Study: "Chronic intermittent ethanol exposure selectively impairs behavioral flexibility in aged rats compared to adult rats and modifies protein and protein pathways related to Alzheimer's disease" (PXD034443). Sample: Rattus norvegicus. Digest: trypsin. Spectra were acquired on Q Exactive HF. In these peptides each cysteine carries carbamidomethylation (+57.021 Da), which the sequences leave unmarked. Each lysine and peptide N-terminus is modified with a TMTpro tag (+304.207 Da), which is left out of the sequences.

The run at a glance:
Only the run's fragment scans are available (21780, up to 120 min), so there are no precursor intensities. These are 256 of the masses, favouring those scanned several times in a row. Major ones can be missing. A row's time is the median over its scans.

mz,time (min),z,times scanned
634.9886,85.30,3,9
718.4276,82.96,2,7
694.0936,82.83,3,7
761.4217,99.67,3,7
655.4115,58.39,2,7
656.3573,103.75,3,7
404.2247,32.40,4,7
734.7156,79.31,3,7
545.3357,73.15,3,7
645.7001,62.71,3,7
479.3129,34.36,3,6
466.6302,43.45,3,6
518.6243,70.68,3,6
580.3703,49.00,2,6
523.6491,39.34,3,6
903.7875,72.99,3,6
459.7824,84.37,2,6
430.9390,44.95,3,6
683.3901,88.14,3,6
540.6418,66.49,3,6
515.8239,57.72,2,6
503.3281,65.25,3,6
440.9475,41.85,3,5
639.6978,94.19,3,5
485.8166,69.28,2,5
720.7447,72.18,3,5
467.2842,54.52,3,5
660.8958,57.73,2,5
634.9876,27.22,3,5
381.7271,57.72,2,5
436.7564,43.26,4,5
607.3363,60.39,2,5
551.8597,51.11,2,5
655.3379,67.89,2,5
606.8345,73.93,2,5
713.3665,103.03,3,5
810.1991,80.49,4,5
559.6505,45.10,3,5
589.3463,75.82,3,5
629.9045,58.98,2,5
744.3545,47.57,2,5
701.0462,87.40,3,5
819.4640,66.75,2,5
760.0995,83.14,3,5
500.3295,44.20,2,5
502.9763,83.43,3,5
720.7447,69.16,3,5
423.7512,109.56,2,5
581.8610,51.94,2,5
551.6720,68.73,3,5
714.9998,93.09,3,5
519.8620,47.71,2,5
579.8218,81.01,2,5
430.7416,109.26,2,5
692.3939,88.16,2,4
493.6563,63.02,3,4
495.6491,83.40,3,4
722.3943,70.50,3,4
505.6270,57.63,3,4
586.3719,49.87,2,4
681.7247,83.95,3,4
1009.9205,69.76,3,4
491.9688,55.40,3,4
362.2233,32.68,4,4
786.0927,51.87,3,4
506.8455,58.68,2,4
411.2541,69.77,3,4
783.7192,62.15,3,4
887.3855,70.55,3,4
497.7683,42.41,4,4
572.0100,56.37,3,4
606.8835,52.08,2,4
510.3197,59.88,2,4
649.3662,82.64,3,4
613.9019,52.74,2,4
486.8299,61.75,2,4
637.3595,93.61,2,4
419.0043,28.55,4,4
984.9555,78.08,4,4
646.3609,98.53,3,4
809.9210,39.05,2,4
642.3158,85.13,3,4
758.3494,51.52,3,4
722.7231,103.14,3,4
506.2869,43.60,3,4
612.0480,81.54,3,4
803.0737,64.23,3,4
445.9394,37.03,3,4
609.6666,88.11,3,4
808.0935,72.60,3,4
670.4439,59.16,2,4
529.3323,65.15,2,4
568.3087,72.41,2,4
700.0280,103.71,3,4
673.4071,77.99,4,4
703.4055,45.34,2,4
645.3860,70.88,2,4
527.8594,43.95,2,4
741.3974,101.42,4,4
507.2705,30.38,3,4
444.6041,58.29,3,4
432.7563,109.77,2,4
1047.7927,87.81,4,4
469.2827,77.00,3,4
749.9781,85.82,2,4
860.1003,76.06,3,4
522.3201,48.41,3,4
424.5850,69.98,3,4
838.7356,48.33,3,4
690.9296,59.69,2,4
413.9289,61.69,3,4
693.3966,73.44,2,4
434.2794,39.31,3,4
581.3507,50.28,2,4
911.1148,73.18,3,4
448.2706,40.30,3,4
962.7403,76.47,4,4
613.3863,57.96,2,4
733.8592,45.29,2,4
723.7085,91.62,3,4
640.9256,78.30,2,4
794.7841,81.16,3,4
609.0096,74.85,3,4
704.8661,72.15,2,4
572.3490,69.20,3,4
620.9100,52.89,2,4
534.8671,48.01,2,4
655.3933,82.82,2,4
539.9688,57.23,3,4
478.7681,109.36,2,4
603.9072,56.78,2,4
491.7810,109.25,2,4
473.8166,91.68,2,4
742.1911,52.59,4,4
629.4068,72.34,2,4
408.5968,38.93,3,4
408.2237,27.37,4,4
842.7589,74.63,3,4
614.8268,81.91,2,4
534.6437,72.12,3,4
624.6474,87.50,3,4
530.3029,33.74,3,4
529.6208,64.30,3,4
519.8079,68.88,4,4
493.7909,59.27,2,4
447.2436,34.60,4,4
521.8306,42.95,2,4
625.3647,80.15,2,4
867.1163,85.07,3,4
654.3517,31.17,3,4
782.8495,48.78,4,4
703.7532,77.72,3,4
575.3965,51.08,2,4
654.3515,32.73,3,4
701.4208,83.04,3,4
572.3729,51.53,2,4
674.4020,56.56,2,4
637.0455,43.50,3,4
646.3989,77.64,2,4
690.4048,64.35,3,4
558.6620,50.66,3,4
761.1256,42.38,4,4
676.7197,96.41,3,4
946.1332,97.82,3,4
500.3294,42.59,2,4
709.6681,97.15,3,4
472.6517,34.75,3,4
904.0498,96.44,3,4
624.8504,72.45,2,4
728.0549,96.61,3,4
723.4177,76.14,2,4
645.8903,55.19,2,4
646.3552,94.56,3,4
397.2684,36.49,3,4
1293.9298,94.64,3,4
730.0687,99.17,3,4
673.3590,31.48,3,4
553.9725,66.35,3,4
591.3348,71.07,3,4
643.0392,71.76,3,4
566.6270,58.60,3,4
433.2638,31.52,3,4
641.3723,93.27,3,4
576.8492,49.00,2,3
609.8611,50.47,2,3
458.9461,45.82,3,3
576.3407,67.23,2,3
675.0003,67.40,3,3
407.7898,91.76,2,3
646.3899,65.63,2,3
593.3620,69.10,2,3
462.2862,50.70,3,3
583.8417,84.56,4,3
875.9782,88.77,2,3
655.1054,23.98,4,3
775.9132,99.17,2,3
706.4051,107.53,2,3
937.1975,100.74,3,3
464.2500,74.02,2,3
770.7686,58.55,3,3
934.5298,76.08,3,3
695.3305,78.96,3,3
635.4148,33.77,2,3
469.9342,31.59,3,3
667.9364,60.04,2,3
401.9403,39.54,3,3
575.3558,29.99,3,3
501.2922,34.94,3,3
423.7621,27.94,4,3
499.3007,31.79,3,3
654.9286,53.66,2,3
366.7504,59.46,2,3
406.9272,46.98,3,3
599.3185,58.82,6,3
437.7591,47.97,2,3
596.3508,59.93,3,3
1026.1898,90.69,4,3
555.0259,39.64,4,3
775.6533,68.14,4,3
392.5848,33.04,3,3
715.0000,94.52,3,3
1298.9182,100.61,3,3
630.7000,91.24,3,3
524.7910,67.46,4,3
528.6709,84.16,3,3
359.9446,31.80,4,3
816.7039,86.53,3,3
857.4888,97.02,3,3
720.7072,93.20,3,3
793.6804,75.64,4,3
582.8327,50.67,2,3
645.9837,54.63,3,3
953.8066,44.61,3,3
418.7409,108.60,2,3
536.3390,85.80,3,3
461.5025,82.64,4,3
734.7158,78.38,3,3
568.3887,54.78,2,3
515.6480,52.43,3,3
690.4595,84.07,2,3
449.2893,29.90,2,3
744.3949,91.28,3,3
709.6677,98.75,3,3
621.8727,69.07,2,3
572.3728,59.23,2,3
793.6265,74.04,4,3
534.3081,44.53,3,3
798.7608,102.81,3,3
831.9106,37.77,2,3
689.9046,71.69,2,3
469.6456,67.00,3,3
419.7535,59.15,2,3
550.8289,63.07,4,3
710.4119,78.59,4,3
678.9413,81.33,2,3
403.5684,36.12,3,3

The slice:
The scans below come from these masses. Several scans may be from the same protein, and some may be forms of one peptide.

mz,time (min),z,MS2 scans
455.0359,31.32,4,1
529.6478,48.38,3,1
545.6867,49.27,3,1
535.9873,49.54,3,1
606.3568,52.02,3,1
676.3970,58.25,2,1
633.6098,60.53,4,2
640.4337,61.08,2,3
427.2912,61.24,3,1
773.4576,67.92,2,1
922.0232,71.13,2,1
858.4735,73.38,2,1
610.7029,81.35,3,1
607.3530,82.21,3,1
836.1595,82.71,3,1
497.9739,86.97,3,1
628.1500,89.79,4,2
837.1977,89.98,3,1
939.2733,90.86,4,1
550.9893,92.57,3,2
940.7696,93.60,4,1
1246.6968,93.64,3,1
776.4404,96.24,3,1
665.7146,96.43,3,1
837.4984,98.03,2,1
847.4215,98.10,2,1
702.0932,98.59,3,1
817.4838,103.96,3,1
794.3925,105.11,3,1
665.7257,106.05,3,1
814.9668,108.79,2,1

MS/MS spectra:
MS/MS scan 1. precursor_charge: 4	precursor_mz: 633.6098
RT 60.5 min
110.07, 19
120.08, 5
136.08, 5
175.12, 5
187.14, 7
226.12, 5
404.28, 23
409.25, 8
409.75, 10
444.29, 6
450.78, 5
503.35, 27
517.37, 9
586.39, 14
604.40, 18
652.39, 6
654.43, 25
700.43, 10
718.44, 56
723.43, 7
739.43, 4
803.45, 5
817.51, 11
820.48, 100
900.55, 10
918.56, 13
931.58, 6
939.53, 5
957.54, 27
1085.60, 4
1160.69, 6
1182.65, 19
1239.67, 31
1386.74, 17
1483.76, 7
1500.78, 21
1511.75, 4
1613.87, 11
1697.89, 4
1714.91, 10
Top hit: VVTNVTLNFGPQHPAAHGVLR, probability 99%
Interpreted peaks:
110.07: immonium H
120.08: immonium F
175.12: y1
226.12: internal PQ
404.28: b1
444.29: y4
503.35: b2
586.39: b3-H2O
604.40: b3
652.39: y6
700.43: b4-H2O
718.44: b4
723.43: y7
803.45: y8-NH3
817.51: b5
820.48: y8
900.55: b6-H2O
918.56: b6
957.54: y9
1085.60: y10
1182.65: y11
1239.67: y12
1386.74: y13
1483.76: y14-NH3
1500.78: y14
1613.87: y15
1697.89: y16-NH3
1714.91: y16

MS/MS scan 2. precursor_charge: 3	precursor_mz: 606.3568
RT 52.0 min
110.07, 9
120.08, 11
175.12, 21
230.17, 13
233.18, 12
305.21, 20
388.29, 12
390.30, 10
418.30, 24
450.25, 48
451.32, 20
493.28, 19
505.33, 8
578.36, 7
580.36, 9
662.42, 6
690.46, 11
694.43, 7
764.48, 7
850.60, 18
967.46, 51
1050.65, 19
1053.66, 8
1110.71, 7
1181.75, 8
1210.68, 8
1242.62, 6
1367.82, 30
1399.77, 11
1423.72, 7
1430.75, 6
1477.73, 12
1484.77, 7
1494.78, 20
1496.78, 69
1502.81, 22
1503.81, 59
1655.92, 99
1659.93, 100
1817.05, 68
Top hit: LKPYAADFQR, probability 99%
Interpreted peaks:
120.08: immonium F
175.12: y1
305.21: intact tag
390.30: a1
418.30: b1
450.25: y3
850.60: b2
967.46: y8
1110.71: b4
1181.75: b5
1367.82: b7
1399.77: y9
1817.05: parent

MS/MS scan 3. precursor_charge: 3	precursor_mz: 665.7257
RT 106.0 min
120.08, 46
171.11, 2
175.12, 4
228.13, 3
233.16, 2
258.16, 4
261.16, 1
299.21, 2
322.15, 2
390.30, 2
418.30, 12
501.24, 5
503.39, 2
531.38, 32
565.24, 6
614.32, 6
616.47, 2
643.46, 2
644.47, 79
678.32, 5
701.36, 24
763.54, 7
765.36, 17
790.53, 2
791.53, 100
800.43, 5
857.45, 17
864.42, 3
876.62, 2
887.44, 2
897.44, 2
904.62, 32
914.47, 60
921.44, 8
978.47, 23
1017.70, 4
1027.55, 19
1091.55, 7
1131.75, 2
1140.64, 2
Top hit: LIIFILGGVSLNEM[Oxidation]R, probability 99%
Interpreted peaks:
120.08: immonium F
171.11: internal LG
175.12: y1
228.13: internal LN
233.16: internal IF-CO
258.16: y2-CH4SO
261.16: internal IF
322.15: y2
390.30: a1
418.30: b1
501.24: y4-CH4SO
503.39: a2
531.38: b2
565.24: y4
614.32: y5-CH4SO
616.47: a3
644.47: b3
678.32: y5
701.36: y6-CH4SO
763.54: a4
765.36: y6
791.53: b4
800.43: y7-CH4SO
857.45: y8-CH4SO
864.42: y7
876.62: a5
904.62: b5
914.47: y9-CH4SO
921.44: y8
978.47: y9
1017.70: b6
1027.55: y10-CH4SO
1091.55: y10
1131.75: b8
1140.64: y11-CH4SO

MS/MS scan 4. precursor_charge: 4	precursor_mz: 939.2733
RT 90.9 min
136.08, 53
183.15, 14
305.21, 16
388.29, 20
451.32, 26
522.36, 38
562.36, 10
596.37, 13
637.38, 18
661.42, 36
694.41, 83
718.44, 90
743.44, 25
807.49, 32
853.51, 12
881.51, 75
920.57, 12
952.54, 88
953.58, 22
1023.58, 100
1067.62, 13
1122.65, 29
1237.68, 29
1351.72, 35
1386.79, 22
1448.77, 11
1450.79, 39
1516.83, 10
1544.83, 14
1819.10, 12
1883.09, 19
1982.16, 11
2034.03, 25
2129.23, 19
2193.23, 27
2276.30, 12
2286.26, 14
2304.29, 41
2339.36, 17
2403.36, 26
Top hit: SLGVGYAAVDNPIFYKPNTAM[Oxidation]LLGDAK, probability 99%
Interpreted peaks:
136.08: immonium Y
305.21: intact tag
451.32: y1
522.36: y2
562.36: b3
596.37: internal YK
637.38: y3
661.42: b4
694.41: y4
718.44: b5
743.44: internal FYK
807.49: y5
853.51: a6
881.51: b6
920.57: y6
952.54: b7
953.58: internal PIFYK
1023.58: b8
1067.62: y7
1122.65: b9
1237.68: b10
1351.72: b11
1386.79: y11-CH4SO
1448.77: b12
1450.79: y11
1544.83: b13-NH3
1819.10: y12-CH4SO
1883.09: y12
1982.16: y13-CH4SO
2129.23: y14-CH4SO
2193.23: y14
2276.30: a16
2286.26: b16-H2O
2304.29: b16
2339.36: y16-CH4SO
2403.36: y16

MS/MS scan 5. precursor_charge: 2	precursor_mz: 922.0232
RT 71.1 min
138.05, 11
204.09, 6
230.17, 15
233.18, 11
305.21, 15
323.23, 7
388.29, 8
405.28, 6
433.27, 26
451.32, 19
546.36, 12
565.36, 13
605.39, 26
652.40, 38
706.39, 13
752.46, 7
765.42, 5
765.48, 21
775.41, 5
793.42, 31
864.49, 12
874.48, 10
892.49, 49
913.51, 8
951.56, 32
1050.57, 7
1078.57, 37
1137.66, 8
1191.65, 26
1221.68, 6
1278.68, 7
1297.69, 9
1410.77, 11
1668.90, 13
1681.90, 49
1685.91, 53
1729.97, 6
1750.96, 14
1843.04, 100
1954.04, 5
Top hit: QLCSVWISNK, probability 99%
Interpreted peaks:
305.21: intact tag
405.28: a1
433.27: b1
451.32: y1
546.36: b2
565.36: y2
652.40: y3
706.39: b3
765.42: a4
765.48: y4
775.41: b4-H2O
793.42: b4
864.49: a5
874.48: b5-H2O
892.49: b5
913.51: parent-NH3++
951.56: y5
1050.57: a6
1078.57: b6
1137.66: y7
1191.65: b7
1278.68: b8
1297.69: y8
1410.77: y9
1843.04: parent

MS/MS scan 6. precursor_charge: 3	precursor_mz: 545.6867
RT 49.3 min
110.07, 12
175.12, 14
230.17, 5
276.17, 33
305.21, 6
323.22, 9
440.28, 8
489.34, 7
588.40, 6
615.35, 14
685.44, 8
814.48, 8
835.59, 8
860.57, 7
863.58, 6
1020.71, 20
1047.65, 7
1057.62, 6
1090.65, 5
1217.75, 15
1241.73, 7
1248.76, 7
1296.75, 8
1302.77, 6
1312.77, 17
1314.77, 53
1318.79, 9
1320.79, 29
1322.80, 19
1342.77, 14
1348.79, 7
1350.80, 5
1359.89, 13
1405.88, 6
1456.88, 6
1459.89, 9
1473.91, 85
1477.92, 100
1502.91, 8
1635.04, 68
Top hit: LAVKPIETR, probability 99%
Interpreted peaks:
175.12: y1
276.17: y2
305.21: intact tag
489.34: b2
588.40: b3
615.35: y5
1020.71: b4
1047.65: y6
1217.75: y8
1359.89: b7
1635.04: parent

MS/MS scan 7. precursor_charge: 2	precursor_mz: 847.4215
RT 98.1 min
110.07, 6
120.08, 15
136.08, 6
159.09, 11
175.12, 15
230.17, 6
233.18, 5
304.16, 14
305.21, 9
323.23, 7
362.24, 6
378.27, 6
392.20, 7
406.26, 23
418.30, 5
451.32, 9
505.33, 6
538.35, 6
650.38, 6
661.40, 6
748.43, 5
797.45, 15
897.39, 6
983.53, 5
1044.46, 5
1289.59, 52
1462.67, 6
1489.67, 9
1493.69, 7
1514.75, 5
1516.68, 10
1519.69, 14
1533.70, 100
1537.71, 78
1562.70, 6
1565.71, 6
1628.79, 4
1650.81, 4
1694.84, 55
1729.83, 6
Top hit: TPFFWMFEER, probability 99%
Interpreted peaks:
120.08: immonium F
159.09: immonium W
175.12: y1
304.16: y2
305.21: intact tag
378.27: a1
392.20: internal PFF
406.26: b1
650.38: b3
797.45: b4
897.39: y6
983.53: b5
1044.46: y7

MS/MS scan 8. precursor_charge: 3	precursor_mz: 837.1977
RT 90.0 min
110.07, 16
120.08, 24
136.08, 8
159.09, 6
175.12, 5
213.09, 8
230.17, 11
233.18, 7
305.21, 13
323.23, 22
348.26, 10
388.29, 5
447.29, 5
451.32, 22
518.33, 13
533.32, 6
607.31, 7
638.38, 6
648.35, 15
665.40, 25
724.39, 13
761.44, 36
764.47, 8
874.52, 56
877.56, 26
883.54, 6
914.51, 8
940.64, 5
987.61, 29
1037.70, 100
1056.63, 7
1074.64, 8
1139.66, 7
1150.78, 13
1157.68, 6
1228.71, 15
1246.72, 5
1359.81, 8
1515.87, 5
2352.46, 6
Top hit: EVDILISTALIPGKK, probability 99%
Interpreted peaks:
305.21: intact tag
451.32: y1
533.32: b2
648.35: b3
761.44: b4
874.52: b5
940.64: y3
987.61: b6
1037.70: y4
1056.63: b7-H2O
1074.64: b7
1150.78: y5
1157.68: b8-H2O
1228.71: b9-H2O
1246.72: b9
1359.81: b10

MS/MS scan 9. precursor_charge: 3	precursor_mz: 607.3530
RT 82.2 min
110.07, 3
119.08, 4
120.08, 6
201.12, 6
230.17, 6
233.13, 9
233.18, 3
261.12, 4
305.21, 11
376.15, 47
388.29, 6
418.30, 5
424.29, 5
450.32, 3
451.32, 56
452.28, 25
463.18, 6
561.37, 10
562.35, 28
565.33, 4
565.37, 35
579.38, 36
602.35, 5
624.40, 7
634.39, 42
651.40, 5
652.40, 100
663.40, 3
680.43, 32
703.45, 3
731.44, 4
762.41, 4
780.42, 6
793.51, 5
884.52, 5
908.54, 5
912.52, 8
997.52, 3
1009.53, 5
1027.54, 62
Top hit: FLSPYDLTQK, probability 99%
Interpreted peaks:
120.08: immonium F
201.12: internal LS
233.13: internal PY-CO
261.12: internal PY
305.21: intact tag
376.15: internal PYD
424.29: a1
451.32: y1
452.28: b1
463.18: internal SPYD
561.37: y2-H2O
562.35: y2-NH3
565.37: b2
579.38: y2
624.40: a3
634.39: b3-H2O
652.40: b3
663.40: y3-NH3
680.43: y3
731.44: b4-H2O
793.51: y4
884.52: a5
908.54: y5
912.52: b5
1009.53: b6-H2O
1027.54: b6

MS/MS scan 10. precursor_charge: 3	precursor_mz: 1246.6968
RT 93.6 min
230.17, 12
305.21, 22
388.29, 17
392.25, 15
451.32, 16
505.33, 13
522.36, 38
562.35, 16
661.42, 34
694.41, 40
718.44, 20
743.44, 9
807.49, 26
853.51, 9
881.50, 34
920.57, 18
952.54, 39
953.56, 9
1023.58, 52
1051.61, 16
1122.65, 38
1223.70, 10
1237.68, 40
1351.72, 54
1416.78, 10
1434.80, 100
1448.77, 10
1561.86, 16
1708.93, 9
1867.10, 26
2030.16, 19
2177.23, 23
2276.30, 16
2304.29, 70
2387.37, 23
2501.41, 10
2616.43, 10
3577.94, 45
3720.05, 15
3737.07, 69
Relative to scan 4, this peptide measures about 16.00 Da lighter. Recurring here: scan 4's b11, b12, b16, y1, y2, y4, y5 and y6. Moved by the same mass: scan 4's y7 to 1051.61, y11 to 1434.80, y12 to 1867.10, y14 to 2177.23, y16 to 2387.37.
Top hit: SLGVGYAAVDNPIFYKPNTAMLLGDAK, probability 99%
Interpreted peaks:
305.21: intact tag
392.25: b1
451.32: y1
505.33: b2
522.36: y2
562.35: b3
661.42: b4
694.41: y4
718.44: b5
743.44: internal FYK
807.49: y5
853.51: a6
881.50: b6
920.57: y6
952.54: b7
1023.58: b8
1051.61: y7
1122.65: b9
1223.70: y9
1237.68: b10
1351.72: b11
1416.78: y11-H2O
1434.80: y11
1448.77: b12
1561.86: b13
1708.93: b14
1867.10: y12
2030.16: y13
2177.23: y14
2276.30: a16
2304.29: b16
2387.37: y16
2501.41: y17
2616.43: b19

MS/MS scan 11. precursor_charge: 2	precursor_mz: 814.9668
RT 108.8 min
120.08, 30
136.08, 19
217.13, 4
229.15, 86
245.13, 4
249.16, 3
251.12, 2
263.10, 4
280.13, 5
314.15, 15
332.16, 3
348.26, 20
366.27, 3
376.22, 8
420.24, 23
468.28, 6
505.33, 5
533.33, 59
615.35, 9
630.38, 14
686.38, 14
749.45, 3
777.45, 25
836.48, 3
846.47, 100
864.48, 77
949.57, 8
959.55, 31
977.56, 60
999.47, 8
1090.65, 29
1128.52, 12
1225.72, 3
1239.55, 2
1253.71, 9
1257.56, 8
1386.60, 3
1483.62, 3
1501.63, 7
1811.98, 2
Top hit: DIPFSIIYFPL, probability 99%
Interpreted peaks:
120.08: immonium F
136.08: immonium Y
217.13: internal PF-CO
229.15: y2
245.13: internal PF
314.15: internal PFS-H2O
332.16: internal PFS
376.22: y3
420.24: b1
505.33: a2
533.33: b2
630.38: b3
749.45: a4
777.45: b4
836.48: a5
846.47: b5-H2O
864.48: b5
949.57: a6
959.55: b6-H2O
977.56: b6
1090.65: b7
1225.72: a8
1253.71: b8

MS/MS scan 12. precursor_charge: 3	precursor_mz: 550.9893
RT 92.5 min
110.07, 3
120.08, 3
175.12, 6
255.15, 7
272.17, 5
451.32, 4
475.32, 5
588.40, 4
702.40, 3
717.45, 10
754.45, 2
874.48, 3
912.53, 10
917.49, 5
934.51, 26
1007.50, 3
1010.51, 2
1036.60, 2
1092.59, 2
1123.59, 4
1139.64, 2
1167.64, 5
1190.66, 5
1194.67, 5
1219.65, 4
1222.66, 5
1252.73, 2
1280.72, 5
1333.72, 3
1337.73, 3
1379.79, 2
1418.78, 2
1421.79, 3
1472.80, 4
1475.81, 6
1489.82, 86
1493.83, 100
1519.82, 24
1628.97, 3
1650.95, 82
Top hit: GLIEPISMIVPR with a sodium ion in place of a proton (+21.982 Da); the site is not settled, probability 40%
Interpreted peaks:
175.12: y1
255.15: y2-NH3
272.17: y2
475.32: b2
588.40: b3
702.40: y6
912.53: y8
1036.60: b7
1139.64: a8
1167.64: b8
1252.73: a9
1280.72: b9
1379.79: b10
1650.95: parent

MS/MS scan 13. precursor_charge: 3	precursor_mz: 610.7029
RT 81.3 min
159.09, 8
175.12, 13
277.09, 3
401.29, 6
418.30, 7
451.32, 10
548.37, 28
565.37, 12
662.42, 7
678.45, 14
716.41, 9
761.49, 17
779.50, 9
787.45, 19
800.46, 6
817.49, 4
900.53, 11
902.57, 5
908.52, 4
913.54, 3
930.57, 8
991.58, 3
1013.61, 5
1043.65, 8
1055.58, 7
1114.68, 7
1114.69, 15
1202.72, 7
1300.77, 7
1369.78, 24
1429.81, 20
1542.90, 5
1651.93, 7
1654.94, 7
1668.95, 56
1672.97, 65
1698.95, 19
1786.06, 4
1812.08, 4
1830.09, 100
Top hit: RPSATLIAWELLR, probability 99%
Interpreted peaks:
159.09: immonium W
175.12: y1
401.29: y3
716.41: y5
787.45: y6
800.46: b5-NH3
817.49: b5
900.53: y7
902.57: a6
913.54: b6-NH3
930.57: b6
1013.61: y8
1043.65: b7
1114.69: b8
1300.77: b9
1369.78: y12
1429.81: b10
1542.90: b11
1830.09: parent

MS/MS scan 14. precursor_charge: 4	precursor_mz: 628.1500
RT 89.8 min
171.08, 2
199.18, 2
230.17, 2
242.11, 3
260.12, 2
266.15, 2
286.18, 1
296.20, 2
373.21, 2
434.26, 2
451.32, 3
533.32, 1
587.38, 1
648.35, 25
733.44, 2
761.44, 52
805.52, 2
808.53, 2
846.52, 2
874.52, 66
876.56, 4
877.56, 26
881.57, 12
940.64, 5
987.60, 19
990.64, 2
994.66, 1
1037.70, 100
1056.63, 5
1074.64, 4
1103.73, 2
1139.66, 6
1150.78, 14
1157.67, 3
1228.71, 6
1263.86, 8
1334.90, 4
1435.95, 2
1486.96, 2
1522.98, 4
The same neutral mass as scan 8, in a different charge state and at about the same time. The peaks in common include that scan's b4, b5, b6, b7, y1, y3, y4 and y5.
Top hit: EVDILISTALIPGKK, probability 99%
Interpreted peaks:
242.11: internal STA-H2O
260.12: internal STA
286.18: internal TAL
373.21: internal ISTA
434.26: b1
451.32: y1
533.32: b2
587.38: internal PGK
648.35: b3
733.44: a4
761.44: b4
846.52: a5
874.52: b5
940.64: y3
987.60: b6
1037.70: y4
1056.63: b7-H2O
1074.64: b7
1150.78: y5
1157.67: b8-H2O
1228.71: b9-H2O
1263.86: y6
1334.90: y7
1435.95: y8
1522.98: y9

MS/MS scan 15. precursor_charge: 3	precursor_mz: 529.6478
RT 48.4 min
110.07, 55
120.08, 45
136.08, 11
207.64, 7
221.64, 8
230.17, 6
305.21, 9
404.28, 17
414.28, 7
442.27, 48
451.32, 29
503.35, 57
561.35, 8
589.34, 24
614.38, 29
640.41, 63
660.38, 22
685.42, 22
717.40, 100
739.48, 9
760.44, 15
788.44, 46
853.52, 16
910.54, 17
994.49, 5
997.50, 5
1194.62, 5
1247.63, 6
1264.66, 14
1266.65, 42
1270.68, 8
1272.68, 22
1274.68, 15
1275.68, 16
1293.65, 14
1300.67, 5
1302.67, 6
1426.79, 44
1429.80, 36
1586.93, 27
Top hit: HFAGALAYK with an M+1 precursor, probability 90%
Interpreted peaks:
110.07: immonium H
120.08: immonium F
136.08: immonium Y
221.64: b1++
305.21: intact tag
414.28: a1
442.27: b1
451.32: y1
561.35: a2
589.34: b2
614.38: y2
660.38: b3
685.42: y3
717.40: b4
760.44: a5
788.44: b5

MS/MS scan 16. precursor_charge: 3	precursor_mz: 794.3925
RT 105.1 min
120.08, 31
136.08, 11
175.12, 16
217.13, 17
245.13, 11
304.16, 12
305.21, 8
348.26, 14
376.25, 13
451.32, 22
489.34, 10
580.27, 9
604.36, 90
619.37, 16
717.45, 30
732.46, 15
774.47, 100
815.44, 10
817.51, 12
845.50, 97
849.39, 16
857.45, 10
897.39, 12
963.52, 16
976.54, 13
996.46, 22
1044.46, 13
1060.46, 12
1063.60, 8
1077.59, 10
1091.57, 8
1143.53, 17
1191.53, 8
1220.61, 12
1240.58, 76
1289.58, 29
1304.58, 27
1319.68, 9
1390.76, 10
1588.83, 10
Against scan 7, this peptide measures about 687.33 Da heavier. Shared peaks include scan 7's y1, y2, y6 and y7.
Top hit: ALDIGAMTP[Oxidation]FFWMFEER, probability 95%
Interpreted peaks:
120.08: immonium F
175.12: y1
304.16: y2
305.21: intact tag
348.26: a1
376.25: b1
489.34: b2
580.27: y4
604.36: b3
717.45: b4
774.47: b5
817.51: a6
845.50: b6
897.39: y6
976.54: b7
1044.46: y7
1077.59: b8
1191.53: y8
1304.58: y9

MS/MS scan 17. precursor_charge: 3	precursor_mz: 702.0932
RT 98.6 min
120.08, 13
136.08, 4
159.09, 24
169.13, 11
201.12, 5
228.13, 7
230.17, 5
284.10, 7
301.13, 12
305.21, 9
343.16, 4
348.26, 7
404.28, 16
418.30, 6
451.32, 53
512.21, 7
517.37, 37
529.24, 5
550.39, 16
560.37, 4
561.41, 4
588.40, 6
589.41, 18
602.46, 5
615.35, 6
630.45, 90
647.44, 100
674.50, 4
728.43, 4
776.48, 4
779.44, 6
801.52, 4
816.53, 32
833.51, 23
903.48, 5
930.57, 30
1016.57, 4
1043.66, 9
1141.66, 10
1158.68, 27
Top hit: VLIWNLDIGEPVK, probability 99%
Interpreted peaks:
159.09: immonium W
228.13: internal NL
301.13: internal WN
305.21: intact tag
343.16: internal NLD
404.28: b1
451.32: y1
517.37: b2
529.24: internal WNLD
550.39: y2
602.46: a3
630.45: b3
647.44: y3
776.48: y4
816.53: b4
833.51: y5
930.57: b5
1043.66: b6
1141.66: b7-NH3
1158.68: b7

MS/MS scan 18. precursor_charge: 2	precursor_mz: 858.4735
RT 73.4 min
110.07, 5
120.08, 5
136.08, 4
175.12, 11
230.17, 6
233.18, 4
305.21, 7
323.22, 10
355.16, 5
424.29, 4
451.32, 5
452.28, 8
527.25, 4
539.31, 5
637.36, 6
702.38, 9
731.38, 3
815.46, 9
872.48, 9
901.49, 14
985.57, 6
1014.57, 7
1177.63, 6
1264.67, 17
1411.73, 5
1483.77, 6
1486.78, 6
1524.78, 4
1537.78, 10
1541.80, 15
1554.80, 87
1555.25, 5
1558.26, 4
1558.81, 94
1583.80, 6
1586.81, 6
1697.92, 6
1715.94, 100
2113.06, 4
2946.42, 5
Top hit: FSYIGLSQNNLR, probability 99%
Interpreted peaks:
120.08: immonium F
136.08: immonium Y
175.12: y1
305.21: intact tag
424.29: a1
452.28: b1
539.31: b2
702.38: b3
731.38: y6
815.46: b4
872.48: b5
901.49: y8
985.57: b6
1014.57: y9
1177.63: y10
1264.67: y11
1411.73: b10-NH3
1715.94: parent

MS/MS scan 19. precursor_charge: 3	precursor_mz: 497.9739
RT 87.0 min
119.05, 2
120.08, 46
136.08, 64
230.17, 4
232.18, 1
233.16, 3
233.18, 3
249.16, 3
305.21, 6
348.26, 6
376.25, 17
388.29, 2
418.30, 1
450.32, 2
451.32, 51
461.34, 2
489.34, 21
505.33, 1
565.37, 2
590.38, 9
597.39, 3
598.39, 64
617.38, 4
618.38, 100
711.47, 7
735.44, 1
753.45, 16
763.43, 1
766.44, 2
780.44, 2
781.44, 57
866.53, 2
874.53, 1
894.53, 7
Top hit: ALEYLFK, probability 60%; else ALEYIFK, probability 40%
I/L variants: identical fragment masses.
Interpreted peaks, assuming the first:
120.08: immonium F
136.08: immonium Y
305.21: intact tag
348.26: a1
376.25: b1
451.32: y1
461.34: a2
489.34: b2
590.38: a3
598.39: y2
618.38: b3
711.47: y3
753.45: a4
763.43: b4-H2O
781.44: b4
866.53: a5
874.53: y4
894.53: b5

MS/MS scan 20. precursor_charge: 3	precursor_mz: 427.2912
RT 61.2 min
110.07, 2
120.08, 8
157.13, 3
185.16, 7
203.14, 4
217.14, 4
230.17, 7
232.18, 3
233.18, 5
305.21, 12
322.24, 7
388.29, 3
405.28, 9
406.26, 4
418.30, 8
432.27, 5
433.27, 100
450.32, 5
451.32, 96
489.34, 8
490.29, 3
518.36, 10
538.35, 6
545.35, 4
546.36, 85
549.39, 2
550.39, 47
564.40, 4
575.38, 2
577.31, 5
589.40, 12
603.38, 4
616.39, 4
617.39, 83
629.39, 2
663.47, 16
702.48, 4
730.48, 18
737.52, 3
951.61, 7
Top hit: IAAGIVK, probability 50%; else LAAGLVK, probability 50%
I/L variants: identical fragment masses.
Interpreted peaks, assuming the first:
305.21: intact tag
418.30: b1
451.32: y1
489.34: b2
550.39: y2
589.40: a4
617.39: b4
663.47: y3
702.48: y4-H2O
730.48: b5

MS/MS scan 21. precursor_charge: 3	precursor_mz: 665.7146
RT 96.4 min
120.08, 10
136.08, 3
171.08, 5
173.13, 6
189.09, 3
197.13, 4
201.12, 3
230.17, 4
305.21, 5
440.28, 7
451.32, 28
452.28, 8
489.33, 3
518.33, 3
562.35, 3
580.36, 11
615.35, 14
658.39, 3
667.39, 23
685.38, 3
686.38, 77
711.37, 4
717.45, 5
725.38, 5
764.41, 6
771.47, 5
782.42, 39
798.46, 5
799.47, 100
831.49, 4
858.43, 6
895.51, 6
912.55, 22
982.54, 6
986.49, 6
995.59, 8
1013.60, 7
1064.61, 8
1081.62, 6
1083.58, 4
Top hit: FYALLTSIDSEK, probability 99%
Interpreted peaks:
120.08: immonium F
136.08: immonium Y
171.08: internal TS-H2O
173.13: internal SI-CO
189.09: internal TS
201.12: internal SI
305.21: intact tag
451.32: y1
452.28: b1
562.35: y2-H2O
580.36: y2
615.35: b2
658.39: a3
667.39: y3
686.38: b3
764.41: y4-H2O
771.47: a4
782.42: y4
799.47: b4
895.51: y5
912.55: b5
982.54: y6
995.59: b6-H2O
1013.60: b6
1083.58: y7

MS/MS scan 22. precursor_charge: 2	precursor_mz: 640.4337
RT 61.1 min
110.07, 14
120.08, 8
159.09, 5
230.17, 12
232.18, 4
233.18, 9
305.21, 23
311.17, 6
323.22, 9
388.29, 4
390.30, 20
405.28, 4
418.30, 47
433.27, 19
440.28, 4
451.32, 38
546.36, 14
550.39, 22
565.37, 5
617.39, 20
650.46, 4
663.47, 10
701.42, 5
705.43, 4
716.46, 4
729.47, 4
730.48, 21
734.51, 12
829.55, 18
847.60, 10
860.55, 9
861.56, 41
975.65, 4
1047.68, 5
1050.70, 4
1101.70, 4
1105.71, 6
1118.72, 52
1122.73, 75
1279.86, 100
Top hit: IAAGIVK, probability 25%; else LAAGLVK, probability 25%; else IAGAIVK, probability 20%
Interpreted peaks, assuming the first:
305.21: intact tag
390.30: a1
418.30: b1
451.32: y1
550.39: y2
617.39: b4
663.47: y3
730.48: b5
829.55: b6
1279.86: parent

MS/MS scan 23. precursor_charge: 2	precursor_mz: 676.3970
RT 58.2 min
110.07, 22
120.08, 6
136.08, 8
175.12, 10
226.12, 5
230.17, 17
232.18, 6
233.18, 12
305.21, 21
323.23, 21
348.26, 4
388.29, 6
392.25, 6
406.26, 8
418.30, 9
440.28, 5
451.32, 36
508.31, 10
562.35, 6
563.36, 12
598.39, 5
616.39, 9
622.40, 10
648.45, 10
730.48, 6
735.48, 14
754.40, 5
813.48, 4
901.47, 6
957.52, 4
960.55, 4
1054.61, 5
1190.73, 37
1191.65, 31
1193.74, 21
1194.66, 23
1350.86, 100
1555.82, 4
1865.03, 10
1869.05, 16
Top hit: SFGSAFK, probability 90%
Interpreted peaks:
120.08: immonium F
305.21: intact tag
392.25: b1
451.32: y1
598.39: y2
754.40: b5
813.48: y5
901.47: b6
960.55: y6

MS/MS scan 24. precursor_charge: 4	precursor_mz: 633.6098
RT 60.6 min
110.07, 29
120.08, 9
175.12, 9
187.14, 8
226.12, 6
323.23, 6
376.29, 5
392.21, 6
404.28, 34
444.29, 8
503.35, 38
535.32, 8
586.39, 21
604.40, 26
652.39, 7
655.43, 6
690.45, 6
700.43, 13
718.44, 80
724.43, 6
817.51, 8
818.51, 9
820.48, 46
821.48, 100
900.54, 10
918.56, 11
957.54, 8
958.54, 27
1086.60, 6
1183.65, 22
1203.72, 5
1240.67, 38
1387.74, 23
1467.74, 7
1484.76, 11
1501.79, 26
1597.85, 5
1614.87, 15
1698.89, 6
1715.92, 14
The same precursor as scan 1 and at about the same time. Recurring here: that scan's b4, b5, b6, y1, y4, y6, y8 and y9.
Top hit: VVTNVTLNFGPQHPAAHGVLR, probability 99%
Interpreted peaks:
110.07: immonium H
120.08: immonium F
175.12: y1
226.12: internal PQ
376.29: a1
404.28: b1
444.29: y4
503.35: b2
586.39: b3-H2O
604.40: b3
652.39: y6
690.45: a4
700.43: b4-H2O
718.44: b4
817.51: b5
818.51: b5 13C
820.48: y8
900.54: b6-H2O
918.56: b6
957.54: y9

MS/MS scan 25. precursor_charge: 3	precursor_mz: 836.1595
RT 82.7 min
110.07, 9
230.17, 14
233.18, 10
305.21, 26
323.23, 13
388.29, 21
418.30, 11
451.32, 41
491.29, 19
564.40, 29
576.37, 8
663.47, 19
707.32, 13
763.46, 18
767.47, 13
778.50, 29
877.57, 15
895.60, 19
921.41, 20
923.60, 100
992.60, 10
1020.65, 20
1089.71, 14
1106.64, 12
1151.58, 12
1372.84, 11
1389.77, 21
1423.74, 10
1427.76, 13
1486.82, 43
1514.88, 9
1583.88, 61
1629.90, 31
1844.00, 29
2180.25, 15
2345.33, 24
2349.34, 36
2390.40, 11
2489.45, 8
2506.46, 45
Top hit: WKPPPWNDVDVLK, probability 99%
Interpreted peaks:
305.21: intact tag
451.32: y1
491.29: b1
564.40: y2
663.47: y3
707.32: internal PPPWND
778.50: y4
877.57: y5
895.60: a2
923.60: b2
992.60: y6
1020.65: b3
1106.64: y7
1389.77: y9
1486.82: y10
1514.88: b7
1583.88: y11
1629.90: b8
1844.00: b10
2506.46: parent

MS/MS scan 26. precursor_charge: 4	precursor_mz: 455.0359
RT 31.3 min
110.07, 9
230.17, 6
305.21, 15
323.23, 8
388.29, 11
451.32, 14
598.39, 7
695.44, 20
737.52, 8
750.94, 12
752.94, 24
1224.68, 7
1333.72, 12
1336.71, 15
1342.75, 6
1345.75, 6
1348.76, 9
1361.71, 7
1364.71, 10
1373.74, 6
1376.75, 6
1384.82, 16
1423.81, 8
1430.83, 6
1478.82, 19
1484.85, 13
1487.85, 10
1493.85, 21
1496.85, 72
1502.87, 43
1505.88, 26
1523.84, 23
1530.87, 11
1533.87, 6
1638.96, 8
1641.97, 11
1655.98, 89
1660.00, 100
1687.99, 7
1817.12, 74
Top hit: DRNKPFK, probability 90%
Interpreted peaks:
305.21: intact tag
451.32: y1
598.39: y2
695.44: y3
1817.12: parent

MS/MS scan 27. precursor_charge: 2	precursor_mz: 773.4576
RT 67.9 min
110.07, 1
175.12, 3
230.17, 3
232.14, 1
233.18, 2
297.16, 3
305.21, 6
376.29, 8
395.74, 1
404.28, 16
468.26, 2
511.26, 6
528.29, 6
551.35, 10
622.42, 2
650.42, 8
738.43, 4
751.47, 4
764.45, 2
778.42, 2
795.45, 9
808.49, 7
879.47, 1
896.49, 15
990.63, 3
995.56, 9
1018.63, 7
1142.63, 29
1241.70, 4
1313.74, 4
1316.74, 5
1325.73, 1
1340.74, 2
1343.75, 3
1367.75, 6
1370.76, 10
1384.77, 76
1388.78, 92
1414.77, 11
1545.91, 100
Top hit: VFVTGPLPAQGR, probability 99%
Interpreted peaks:
175.12: y1
232.14: y2
297.16: internal PAQ
305.21: intact tag
376.29: a1
404.28: b1
511.26: y5-NH3
528.29: y5
551.35: b2
622.42: a3
650.42: b3
738.43: y7
751.47: b4
764.45: parent-H2O++
778.42: y8-NH3
795.45: y8
808.49: b5
879.47: y9-NH3
896.49: y9
990.63: a7
995.56: y10
1018.63: b7
1142.63: y11
1545.91: parent

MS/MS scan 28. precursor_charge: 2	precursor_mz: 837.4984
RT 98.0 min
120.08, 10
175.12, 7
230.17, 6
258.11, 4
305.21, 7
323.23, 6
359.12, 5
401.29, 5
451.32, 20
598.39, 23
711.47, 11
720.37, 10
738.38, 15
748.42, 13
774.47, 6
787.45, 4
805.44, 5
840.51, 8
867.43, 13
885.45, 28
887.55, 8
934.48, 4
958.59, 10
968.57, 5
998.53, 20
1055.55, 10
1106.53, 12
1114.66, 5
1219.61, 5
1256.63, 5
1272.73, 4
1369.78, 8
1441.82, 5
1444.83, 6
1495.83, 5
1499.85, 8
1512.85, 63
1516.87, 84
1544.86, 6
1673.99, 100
Relative to scan 13, this peptide measures about 156.10 Da lighter. Recurring here: scan 13's y1, y3 and y6. Shifted by that mass: that scan's b6 to 774.47 (b5 here), b7 to 887.55 (b6 here), b8 to 958.59 (b7 here).
Top hit: PSATLIAWELLR, probability 90%
Interpreted peaks:
175.12: y1
305.21: intact tag
401.29: y3
774.47: b5
787.45: y6
887.55: b6
958.59: b7
1114.66: y9
1272.73: y11
1673.99: parent

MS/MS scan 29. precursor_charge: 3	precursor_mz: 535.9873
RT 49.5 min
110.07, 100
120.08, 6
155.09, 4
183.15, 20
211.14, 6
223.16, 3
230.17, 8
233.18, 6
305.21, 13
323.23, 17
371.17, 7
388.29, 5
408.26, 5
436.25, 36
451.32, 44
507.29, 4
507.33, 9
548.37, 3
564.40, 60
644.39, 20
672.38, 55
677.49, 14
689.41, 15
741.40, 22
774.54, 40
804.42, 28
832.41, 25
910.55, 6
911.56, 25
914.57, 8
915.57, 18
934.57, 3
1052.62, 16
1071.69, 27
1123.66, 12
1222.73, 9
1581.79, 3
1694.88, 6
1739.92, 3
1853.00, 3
Top hit: MVHCPILK, probability 99%
Interpreted peaks:
110.07: immonium H
183.15: internal PI-CO
211.14: internal PI
305.21: intact tag
371.17: internal CPI
408.26: a1
436.25: b1
451.32: y1
507.33: a2
564.40: y2
644.39: a3
672.38: b3
677.49: y3
774.54: y4
804.42: a4
832.41: b4
934.57: y5

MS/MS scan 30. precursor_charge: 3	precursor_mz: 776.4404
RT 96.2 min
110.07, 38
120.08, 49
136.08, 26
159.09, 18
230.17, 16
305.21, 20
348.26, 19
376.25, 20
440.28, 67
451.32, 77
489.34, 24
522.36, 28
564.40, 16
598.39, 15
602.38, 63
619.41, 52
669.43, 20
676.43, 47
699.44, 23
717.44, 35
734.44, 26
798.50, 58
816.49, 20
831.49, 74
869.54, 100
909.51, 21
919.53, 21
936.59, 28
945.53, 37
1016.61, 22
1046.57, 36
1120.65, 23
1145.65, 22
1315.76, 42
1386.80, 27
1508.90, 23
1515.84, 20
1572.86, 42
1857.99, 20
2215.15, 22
Top hit: SPLPVAFEYVGWGPAK with an M+1 precursor, probability 99%
Interpreted peaks:
120.08: immonium F
136.08: immonium Y
159.09: immonium W
305.21: intact tag
451.32: y1
522.36: y2
602.38: b3
619.41: y3
676.43: y4
699.44: b4
798.50: b5
869.54: b6
919.53: y6
1016.61: b7
1145.65: b8
1857.99: b15-H2O

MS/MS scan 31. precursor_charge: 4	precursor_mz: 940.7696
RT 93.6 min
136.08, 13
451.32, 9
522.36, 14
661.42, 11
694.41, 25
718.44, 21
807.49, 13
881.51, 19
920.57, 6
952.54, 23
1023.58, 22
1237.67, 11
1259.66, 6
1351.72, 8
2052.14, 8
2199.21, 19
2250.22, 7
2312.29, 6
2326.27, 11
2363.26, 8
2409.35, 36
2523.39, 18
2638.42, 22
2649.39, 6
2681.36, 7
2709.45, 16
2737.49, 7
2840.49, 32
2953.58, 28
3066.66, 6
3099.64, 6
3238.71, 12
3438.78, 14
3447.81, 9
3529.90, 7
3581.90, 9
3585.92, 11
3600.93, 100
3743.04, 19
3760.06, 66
Top hit: no confident match

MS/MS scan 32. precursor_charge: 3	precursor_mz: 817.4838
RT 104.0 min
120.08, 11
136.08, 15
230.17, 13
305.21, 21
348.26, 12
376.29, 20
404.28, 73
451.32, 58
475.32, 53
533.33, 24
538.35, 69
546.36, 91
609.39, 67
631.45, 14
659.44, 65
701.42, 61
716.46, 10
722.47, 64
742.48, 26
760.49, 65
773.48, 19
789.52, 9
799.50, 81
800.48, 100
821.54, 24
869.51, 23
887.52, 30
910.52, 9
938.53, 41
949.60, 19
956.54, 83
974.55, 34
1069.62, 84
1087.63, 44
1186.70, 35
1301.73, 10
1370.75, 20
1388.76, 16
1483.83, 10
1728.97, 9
Top hit: VEPAVSSIVN[Deamidated]SIQVLASK, probability 98%
Interpreted peaks:
305.21: intact tag
376.29: a1
404.28: b1
451.32: y1
533.33: b2
538.35: y2
609.39: y3
701.42: b4
722.47: y4
800.48: b5
821.54: y5
869.51: b6-H2O
887.52: b6
949.60: y6
956.54: b7-H2O
974.55: b7
1069.62: b8-H2O
1087.63: b8
1186.70: b9
1301.73: b10
1370.75: b11-H2O
1388.76: b11
1483.83: b12-H2O
1728.97: b14

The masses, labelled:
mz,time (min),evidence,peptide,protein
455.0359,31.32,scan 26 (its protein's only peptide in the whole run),DRNKPFK,Fkbp1a (or a close relative) (rests on one peptide)
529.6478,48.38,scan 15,HFAGALAYK with an M+1 precursor,Dock3
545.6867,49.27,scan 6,LAVKPIETR,Psme3ip1
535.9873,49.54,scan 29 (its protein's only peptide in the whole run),MVHCPILK,Rarres2 (rests on one peptide)
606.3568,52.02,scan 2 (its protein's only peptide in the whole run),LKPYAADFQR,Gbe1 (rests on one peptide)
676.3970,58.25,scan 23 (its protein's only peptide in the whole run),SFGSAFK,Akap11 (rests on one peptide)
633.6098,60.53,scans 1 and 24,VVTNVTLNFGPQHPAAHGVLR,Ndufs2
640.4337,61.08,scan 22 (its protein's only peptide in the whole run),IAAGIVK (only a guess),"Zfp648, if the peptide is right (rests on one peptide)"
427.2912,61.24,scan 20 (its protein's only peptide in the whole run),IAAGIVK (I or L uncertain),Zfp648 (rests on one peptide)
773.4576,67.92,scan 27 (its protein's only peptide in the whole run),VFVTGPLPAQGR,"RCG54768, isoform CRA_b (A6IJ79) (rests on one peptide)"
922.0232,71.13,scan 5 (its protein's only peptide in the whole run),QLCSVWISNK,Tubgcp2 (rests on one peptide)
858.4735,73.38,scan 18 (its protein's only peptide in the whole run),FSYIGLSQNNLR,Ranbp9 (rests on one peptide)
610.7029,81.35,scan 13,RPSATLIAWELLR,Slc25a18
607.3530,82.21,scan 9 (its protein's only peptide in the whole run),FLSPYDLTQK,Mrpl16 (rests on one peptide)
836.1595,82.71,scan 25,WKPPPWNDVDVLK,Ndufs2
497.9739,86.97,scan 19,ALEYLFK (I or L uncertain),Dock3
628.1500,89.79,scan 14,EVDILISTALIPGKK,Nnt
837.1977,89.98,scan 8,EVDILISTALIPGKK,Nnt
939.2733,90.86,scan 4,SLGVGYAAVDNPIFYKPNTAM[Oxidation]LLGDAK,Nnt
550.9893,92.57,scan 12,GLIEPISMIVPR with a sodium ion in place of a proton (+21.982 Da); the site is not settled (only a guess),"Coro2b, if the peptide is right"
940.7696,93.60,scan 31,unknown,-
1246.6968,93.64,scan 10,SLGVGYAAVDNPIFYKPNTAMLLGDAK,Nnt
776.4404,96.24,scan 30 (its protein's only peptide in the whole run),SPLPVAFEYVGWGPAK with an M+1 precursor,Slc7a2 (rests on one peptide)
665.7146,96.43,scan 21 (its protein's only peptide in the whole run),FYALLTSIDSEK,Scg3 (rests on one peptide)
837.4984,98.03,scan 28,PSATLIAWELLR,Slc25a18
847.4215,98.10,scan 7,TPFFWMFEER,Ndufs2
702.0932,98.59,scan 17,VLIWNLDIGEPVK,Coro2b
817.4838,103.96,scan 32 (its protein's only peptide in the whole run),VEPAVSSIVN[Deamidated]SIQVLASK,Rrbp1 (rests on one peptide)
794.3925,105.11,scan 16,ALDIGAMTP[Oxidation]FFWMFEER,Ndufs2
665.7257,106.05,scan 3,LIIFILGGVSLNEM[Oxidation]R,Stxbp1
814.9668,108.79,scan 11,DIPFSIIYFPL,Slc25a18

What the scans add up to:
- Scans 1, 7, 16, 24 and 25: 4 peptides of NADH dehydrogenase [ubiquinone] iron-sulfur protein 2, mitochondrial (Ndufs2, Q641Y2). These scans cover residues 61-73, 76-96 and 191-207 of its 463 residues.
- Scans 4, 8, 10 and 14: 2 peptides of proton-translocating NAD(P)(+) transhydrogenase (Nnt, A0A8I6A0P0). These scans cover residues 365-379 and 1099-1125 of its 1141 residues.
- Scans 11, 13 and 28: 3 peptides of Mitochondrial glutamate carrier 2 (Slc25a18, Q505J6). These scans cover residues 168-180 and 198-208 of its 320 residues.
- Scans 15 and 19: 2 peptides of Dedicator of cyto-kinesis 3 (Dock3, F1M4N6). These scans cover residues 693-701 and 729-735 of its 2071 residues.